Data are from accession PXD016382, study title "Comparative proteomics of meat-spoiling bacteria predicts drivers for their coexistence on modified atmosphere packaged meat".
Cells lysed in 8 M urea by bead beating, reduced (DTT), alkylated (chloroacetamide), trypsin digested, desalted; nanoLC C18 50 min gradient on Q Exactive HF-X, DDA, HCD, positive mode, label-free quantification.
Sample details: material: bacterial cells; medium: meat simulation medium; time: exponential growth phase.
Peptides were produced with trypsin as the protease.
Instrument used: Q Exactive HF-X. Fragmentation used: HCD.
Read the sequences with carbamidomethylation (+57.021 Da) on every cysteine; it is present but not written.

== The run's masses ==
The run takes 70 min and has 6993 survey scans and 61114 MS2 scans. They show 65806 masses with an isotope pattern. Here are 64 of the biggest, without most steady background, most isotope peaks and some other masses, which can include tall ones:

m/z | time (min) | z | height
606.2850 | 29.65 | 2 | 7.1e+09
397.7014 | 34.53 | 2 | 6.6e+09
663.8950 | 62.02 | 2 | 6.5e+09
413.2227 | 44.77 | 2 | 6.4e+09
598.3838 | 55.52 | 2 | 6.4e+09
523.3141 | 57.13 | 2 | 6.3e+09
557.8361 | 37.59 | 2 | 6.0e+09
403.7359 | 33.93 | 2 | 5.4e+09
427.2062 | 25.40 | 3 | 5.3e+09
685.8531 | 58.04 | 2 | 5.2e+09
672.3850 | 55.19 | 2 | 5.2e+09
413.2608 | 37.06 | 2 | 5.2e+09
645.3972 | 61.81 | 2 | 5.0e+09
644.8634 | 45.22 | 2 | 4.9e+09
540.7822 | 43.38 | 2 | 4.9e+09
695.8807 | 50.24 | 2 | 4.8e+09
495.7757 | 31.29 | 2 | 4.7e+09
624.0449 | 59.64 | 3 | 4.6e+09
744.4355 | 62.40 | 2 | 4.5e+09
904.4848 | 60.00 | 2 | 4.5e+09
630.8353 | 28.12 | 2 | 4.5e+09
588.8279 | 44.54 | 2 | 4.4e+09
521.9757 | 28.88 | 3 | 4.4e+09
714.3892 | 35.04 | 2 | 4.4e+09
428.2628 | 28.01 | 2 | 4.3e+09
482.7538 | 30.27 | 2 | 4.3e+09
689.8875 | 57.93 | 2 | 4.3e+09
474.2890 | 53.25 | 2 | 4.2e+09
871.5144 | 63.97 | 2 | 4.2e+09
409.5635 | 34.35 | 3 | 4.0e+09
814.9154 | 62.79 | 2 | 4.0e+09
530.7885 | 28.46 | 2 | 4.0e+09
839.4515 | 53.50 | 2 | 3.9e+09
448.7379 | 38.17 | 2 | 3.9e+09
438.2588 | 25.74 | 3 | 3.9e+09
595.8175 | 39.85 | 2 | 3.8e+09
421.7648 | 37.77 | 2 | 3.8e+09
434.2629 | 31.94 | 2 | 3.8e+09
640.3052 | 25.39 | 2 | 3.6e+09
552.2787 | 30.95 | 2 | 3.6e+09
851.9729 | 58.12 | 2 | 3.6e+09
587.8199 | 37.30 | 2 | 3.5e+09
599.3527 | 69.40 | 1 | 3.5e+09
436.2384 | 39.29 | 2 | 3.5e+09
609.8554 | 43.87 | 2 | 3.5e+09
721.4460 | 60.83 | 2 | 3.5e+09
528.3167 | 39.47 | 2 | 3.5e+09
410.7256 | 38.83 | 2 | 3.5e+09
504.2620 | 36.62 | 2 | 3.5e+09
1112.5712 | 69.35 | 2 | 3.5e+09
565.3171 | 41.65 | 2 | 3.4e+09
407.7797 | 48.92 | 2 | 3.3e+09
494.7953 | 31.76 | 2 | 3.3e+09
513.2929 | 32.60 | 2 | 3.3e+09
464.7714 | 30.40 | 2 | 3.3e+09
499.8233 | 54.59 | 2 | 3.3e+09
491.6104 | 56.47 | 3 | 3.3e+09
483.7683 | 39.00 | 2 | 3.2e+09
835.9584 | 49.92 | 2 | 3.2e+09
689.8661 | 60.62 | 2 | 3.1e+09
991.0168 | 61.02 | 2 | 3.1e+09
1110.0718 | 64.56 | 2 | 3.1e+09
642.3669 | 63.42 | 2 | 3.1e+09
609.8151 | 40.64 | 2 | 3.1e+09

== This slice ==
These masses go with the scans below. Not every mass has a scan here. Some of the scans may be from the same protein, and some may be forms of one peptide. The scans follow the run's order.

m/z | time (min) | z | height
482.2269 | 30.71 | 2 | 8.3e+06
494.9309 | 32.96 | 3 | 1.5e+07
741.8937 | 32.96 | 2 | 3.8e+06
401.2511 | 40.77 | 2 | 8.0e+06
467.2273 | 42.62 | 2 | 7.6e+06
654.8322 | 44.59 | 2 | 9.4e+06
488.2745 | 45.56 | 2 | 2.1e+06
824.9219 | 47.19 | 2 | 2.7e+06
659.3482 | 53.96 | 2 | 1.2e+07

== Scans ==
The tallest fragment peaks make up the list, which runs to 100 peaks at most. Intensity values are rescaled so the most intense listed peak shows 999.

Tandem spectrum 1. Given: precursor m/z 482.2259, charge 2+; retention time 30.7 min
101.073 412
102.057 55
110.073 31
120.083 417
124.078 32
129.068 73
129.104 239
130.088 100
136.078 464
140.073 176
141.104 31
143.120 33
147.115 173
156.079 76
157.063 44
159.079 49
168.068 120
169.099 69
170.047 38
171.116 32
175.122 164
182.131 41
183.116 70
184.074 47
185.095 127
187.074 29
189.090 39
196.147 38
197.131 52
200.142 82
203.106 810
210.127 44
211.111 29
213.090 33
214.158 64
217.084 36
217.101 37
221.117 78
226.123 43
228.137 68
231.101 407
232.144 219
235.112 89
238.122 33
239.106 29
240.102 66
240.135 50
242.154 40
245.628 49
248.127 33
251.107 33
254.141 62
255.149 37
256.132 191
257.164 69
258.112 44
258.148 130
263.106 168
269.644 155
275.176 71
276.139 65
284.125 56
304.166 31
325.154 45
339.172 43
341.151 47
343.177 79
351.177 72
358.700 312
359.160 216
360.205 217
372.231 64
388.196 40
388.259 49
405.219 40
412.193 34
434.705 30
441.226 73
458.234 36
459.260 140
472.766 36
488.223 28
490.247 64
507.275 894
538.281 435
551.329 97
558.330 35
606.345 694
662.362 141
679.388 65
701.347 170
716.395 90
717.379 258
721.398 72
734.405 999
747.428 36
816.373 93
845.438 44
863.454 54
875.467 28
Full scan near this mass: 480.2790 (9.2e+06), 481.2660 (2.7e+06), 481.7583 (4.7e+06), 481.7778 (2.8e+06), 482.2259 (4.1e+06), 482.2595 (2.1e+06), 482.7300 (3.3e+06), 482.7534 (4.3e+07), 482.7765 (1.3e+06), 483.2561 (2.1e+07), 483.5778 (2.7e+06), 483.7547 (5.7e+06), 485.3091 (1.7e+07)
Peptide call: FDYPHER (high)
Peak annotations: 102.057 [E immonium], 110.073 [H immonium], 120.083 [F immonium], 136.078 [Y immonium], 175.122 [y1], 235.112 [a2], 263.106 [b2], 269.644 [y4++], 304.166 [y2], 351.177 [y5++], 441.226 [y3], 538.281 [y4], 701.347 [y5], 816.373 [y6]
Looks chimeric with: TEQVFQGR, charge 2, m/z 482.75; its peaks: 231.101 [b2], 232.144 [y2], 359.160 [b3], 360.205 [y3], 458.234 [b4], 507.275 [y4], 606.345 [y5], 734.405 [y6], 863.454 [y7]

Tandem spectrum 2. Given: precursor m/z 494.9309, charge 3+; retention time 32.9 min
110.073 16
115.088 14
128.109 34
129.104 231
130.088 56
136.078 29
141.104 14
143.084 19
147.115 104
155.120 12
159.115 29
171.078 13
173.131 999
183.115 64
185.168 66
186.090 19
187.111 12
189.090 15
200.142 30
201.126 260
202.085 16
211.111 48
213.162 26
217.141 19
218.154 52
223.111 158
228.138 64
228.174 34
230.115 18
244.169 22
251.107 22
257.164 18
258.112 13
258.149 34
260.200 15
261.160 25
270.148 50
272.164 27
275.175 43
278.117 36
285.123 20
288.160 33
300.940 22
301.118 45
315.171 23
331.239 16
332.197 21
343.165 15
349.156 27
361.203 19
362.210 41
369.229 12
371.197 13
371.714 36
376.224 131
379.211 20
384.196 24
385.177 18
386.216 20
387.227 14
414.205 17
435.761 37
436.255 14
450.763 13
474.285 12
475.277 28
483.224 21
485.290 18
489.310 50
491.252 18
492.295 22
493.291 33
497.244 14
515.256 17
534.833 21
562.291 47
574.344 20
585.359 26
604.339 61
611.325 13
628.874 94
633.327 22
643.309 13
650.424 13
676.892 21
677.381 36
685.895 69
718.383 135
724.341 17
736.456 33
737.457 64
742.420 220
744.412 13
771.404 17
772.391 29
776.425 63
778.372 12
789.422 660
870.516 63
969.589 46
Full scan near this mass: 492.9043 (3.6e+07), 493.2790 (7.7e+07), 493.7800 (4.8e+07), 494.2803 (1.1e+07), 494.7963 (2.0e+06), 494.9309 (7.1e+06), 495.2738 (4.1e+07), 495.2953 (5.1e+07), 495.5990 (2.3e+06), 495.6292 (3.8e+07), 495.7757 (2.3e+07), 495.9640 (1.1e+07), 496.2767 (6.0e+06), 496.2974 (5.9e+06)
Peptide call: QLHIVNTDAETGGK (high)
Peak annotations: 110.073 [H immonium], 129.104 [y1-H2O], 130.088 [y1-NH3], 147.115 [y1], 187.111 [y2-NH3], 261.160 [y3], 361.203 [b3-H2O], 362.210 [y4], 379.211 [b3], 474.285 [b4-H2O], 475.277 [b4-NH3], 491.252 [y5], 492.295 [b4], 562.291 [y6], 574.344 [b5-NH3], 778.372 [y8]
Looks chimeric with: SIANDITQK, charge 2, m/z 495.27; its peaks: 201.126 [b2], 272.164 [b3], 275.175 [y2], 376.224 [y3], 489.310 [y4], 604.339 [y5], 718.383 [y6], 789.422 [y7]

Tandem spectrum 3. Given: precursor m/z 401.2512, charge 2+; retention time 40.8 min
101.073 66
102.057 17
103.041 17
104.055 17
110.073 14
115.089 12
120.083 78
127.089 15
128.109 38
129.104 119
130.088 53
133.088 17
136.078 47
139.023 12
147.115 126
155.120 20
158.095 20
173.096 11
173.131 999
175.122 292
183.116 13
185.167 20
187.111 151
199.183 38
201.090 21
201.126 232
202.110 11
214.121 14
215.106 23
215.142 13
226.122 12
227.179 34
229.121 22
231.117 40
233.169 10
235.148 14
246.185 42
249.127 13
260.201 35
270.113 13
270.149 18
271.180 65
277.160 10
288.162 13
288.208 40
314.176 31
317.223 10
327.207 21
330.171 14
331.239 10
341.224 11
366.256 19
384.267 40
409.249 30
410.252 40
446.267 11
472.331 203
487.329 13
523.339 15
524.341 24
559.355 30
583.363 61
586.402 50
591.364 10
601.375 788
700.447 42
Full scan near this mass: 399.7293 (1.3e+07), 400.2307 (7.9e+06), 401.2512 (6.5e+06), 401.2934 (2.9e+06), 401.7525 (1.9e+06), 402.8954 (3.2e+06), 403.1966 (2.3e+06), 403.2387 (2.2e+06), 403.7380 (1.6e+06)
Peptide call: TVEALLR (fairly high)
Peak annotations: 102.057 [E immonium], 158.095 [y1-NH3], 173.096 [int. EA-CO], 173.131 [a2], 175.122 [y1], 183.116 [b2-H2O], 199.183 [int. LL-CO], 201.090 [int. EA], 201.126 [b2], 227.179 [int. LL], 229.121 [int. VE], 271.180 [y2-NH3], 288.208 [y2], 330.171 [b3], 384.267 [y3-NH3], 472.331 [y4], 583.363 [y5-H2O], 601.375 [y5], 700.447 [y6]
Looks chimeric with: DVVGIAVK, charge 2, m/z 400.75; its peaks: 147.115 [y1], 215.106 [b2], 246.185 [y2], 314.176 [b3], 317.223 [y3], 487.329 [y5], 586.402 [y6]

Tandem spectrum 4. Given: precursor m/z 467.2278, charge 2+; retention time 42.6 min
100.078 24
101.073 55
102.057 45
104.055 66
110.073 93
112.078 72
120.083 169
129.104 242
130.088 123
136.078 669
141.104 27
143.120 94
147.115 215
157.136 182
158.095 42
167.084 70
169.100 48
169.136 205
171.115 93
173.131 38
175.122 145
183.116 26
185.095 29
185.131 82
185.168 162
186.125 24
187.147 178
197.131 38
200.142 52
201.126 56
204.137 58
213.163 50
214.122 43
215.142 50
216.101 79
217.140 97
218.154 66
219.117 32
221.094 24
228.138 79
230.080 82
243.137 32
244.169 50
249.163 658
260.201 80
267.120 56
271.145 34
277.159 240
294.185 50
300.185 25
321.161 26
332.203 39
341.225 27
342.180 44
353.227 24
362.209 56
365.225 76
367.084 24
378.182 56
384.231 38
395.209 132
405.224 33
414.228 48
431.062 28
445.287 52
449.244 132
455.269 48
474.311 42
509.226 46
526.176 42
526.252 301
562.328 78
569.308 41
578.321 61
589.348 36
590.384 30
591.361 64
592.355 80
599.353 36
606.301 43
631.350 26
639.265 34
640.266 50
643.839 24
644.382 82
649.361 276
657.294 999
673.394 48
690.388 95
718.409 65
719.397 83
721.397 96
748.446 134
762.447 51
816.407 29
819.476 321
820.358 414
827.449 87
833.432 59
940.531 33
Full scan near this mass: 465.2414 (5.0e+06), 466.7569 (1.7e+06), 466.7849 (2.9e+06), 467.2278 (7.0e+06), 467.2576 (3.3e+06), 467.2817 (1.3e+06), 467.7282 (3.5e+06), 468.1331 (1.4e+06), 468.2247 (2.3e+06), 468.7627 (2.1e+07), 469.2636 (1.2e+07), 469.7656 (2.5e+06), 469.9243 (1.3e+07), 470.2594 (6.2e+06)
Peptide call: IYMMGYR (fairly high)
Peak annotations: 104.055 [M immonium], 136.078 [Y immonium], 158.095 [y1-NH3], 175.122 [y1], 249.163 [a2], 277.159 [b2], 321.161 [y2-NH3], 378.182 [y3-NH3], 395.209 [y3], 509.226 [y4-NH3], 526.252 [y4], 640.266 [y5-NH3], 657.294 [y5], 820.358 [y6]
Looks chimeric with: LGISLSGTGK, charge 2, m/z 466.78; its peaks: 147.115 [y1], 171.115 [b2], 204.137 [y2], 362.209 [y4], 449.244 [y5], 562.328 [y6], 649.361 [y7], 762.447 [y8]

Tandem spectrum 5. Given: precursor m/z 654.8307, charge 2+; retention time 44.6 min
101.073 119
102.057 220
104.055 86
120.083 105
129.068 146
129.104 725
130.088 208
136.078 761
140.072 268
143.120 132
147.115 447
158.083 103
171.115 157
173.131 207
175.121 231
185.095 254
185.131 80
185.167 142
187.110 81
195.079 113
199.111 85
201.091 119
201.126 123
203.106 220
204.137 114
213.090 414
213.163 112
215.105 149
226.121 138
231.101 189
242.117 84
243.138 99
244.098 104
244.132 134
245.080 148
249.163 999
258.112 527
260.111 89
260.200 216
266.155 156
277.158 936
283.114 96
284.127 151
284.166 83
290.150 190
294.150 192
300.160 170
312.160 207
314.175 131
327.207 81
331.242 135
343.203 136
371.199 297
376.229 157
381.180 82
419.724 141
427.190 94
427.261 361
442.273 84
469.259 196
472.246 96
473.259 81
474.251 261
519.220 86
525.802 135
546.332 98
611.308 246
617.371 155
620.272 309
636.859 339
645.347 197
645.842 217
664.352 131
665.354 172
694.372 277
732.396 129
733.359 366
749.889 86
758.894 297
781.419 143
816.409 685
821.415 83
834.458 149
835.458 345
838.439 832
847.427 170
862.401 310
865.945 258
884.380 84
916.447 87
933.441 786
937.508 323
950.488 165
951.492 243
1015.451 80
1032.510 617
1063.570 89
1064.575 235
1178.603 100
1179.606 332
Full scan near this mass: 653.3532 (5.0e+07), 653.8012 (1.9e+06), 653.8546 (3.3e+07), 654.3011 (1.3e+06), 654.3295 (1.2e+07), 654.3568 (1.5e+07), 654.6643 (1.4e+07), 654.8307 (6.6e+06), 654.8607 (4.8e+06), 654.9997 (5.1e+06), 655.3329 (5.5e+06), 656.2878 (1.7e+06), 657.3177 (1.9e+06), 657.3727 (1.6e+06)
Peptide call: YLVAELTNDDR (fairly high)
Peak annotations: 102.057 [E immonium], 136.078 [Y immonium], 175.121 [y1], 249.163 [a2], 277.158 [b2], 290.150 [y2], 300.160 [int. VAE], 314.175 [int. AEL], 376.229 [b3], 519.220 [y4], 620.272 [y5], 733.359 [y6], 862.401 [y7], 933.441 [y8], 1032.510 [y9]
Looks chimeric with: ETVDEDGRVLDDASQALK, charge 3, m/z 654.33; its peaks: 147.115 [y1], 231.101 [b2], 260.200 [y2], 546.332 [y5], 617.371 [y6], 732.396 [y7], 847.427 [y8]

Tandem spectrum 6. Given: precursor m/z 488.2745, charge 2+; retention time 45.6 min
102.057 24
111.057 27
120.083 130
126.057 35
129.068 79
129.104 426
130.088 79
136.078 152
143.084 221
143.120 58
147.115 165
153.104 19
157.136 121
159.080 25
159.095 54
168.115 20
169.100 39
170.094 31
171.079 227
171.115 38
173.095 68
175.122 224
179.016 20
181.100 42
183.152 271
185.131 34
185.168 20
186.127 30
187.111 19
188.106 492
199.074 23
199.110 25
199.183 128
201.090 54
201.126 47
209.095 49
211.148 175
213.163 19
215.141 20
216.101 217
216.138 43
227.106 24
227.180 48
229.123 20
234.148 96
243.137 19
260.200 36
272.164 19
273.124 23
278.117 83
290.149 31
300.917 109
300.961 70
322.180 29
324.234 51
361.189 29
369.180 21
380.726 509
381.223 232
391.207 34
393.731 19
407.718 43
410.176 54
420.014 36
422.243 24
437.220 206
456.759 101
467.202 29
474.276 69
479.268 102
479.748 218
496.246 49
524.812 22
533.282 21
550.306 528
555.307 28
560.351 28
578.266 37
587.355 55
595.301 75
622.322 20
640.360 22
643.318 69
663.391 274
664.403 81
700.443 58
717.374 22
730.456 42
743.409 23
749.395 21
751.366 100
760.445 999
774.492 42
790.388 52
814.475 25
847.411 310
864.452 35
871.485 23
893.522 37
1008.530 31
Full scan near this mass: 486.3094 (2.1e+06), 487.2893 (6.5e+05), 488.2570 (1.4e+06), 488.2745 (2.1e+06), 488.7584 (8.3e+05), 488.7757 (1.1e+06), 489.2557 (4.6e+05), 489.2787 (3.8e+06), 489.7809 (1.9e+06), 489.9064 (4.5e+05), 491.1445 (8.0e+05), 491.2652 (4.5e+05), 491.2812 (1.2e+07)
Peptide call: NTPLLFDR (fairly high)
Peak annotations: 120.083 [F immonium], 171.115 [int. TP-CO], 175.122 [y1], 181.100 [int. TP-H2O], 183.152 [int. PL-CO], 188.106 [a2], 199.074 [b2-NH3], 199.110 [int. TP], 199.183 [int. LL-CO], 211.148 [int. PL], 216.101 [b2], 227.180 [int. LL], 273.124 [y2-NH3], 290.149 [y2], 324.234 [int. PLL], 380.726 [y6++], 422.243 [y7-H2O++], 437.220 [y3], 479.268 [parent-H2O++], 533.282 [y4-NH3], 550.306 [y4], 663.391 [y5], 760.445 [y6]
Looks chimeric with: KGFFDFSK, charge 2, m/z 488.26; its peaks: 147.115 [y1], 186.127 [b2], 234.148 [y2], 496.246 [y4], 643.318 [y5], 790.388 [y6], 847.411 [y7]

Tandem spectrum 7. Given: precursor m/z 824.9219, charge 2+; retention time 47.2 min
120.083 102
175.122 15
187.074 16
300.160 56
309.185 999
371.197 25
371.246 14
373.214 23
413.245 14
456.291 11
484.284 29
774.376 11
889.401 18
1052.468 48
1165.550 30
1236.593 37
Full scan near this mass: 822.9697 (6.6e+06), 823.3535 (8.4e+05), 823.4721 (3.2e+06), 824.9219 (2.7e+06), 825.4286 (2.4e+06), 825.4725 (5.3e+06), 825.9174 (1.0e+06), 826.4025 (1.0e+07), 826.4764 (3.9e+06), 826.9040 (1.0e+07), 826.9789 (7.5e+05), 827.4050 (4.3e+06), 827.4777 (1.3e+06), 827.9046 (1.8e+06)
Peptide call: GEIIAIYDADNTPEK (high)
Peak annotations: 187.074 [b2], 300.160 [b3], 373.214 [y3], 413.245 [b4], 456.291 [a5], 484.284 [b5], 774.376 [y7], 889.401 [y8], 1052.468 [y9], 1165.550 [y10], 1236.593 [y11]

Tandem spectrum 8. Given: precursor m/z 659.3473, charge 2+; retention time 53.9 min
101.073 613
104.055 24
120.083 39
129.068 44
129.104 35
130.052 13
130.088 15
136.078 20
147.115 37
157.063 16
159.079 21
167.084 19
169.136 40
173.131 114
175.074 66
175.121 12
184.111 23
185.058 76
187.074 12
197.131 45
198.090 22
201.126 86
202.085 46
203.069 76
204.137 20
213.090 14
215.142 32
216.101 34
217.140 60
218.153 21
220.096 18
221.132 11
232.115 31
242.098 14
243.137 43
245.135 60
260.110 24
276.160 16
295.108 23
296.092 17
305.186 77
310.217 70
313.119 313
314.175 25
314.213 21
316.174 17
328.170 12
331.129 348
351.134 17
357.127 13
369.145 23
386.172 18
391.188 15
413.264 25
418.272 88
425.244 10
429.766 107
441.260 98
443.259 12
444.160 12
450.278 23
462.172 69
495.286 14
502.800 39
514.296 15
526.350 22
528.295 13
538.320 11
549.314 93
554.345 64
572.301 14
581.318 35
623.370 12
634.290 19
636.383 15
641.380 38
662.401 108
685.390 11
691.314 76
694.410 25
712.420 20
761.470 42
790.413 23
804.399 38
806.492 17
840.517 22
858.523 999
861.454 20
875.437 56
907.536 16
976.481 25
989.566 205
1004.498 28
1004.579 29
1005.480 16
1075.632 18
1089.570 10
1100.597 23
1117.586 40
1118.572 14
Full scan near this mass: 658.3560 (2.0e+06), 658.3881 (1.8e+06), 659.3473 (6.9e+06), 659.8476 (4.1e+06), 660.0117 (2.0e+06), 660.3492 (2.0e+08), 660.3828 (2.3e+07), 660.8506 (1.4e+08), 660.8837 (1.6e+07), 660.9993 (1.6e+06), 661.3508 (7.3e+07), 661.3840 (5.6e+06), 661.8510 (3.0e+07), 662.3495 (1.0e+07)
Peptide call: SIIEAIGGWDEK (fairly high)
Peak annotations: 129.104 [y1-H2O], 130.088 [y1-NH3], 147.115 [y1], 173.131 [a2], 201.126 [b2], 276.160 [y2], 314.213 [b3], 391.188 [y3], 425.244 [b4-H2O], 443.259 [b4], 514.296 [b5], 634.290 [y5], 691.314 [y6], 804.399 [y7], 875.437 [y8]
Looks chimeric with: DSQMPVLMLSAK, charge 2, m/z 660.34; its peaks: 203.069 [b2], 218.153 [y2], 305.186 [y3], 331.129 [b3], 418.272 [y4], 462.172 [b4], 549.314 [y5], 662.401 [y6], 761.470 [y7], 858.523 [y8], 989.566 [y9]

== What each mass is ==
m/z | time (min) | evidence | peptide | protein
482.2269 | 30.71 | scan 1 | FDYPHER | Glycosyl transferase family 2 (A0A7Z8CZJ1)
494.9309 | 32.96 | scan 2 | QLHIVNTDAETGGK | Glycosyl transferase family 2 (A0A7Z8CZJ1)
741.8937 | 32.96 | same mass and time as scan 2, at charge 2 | QLHIVNTDAETGGK | Glycosyl transferase family 2 (A0A7Z8CZJ1)
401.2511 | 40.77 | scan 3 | TVEALLR | a variant or close relative of Glycosyl transferase family 2 (A0A7Z8CZJ1)
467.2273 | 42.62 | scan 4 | IYMMGYR | Glycosyl transferase family 2 (A0A7Z8CZJ1)
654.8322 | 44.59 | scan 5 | YLVAELTNDDR | Glycosyl transferase family 2 (A0A7Z8CZJ1)
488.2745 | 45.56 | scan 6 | NTPLLFDR | Glycosyl transferase family 2 (A0A7Z8CZJ1)
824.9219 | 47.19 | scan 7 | GEIIAIYDADNTPEK | Glycosyl transferase family 2 (A0A7Z8CZJ1)
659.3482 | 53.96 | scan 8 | SIIEAIGGWDEK | Glycosyl transferase family 2 (A0A7Z8CZJ1)

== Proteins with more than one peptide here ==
- Scans 1, 2, 3, 4, 5, 6, 7 and 8: 8 peptides of Glycosyl transferase family 2 (CKN69_04580, A0A7Z8CZJ1) or of its close relatives.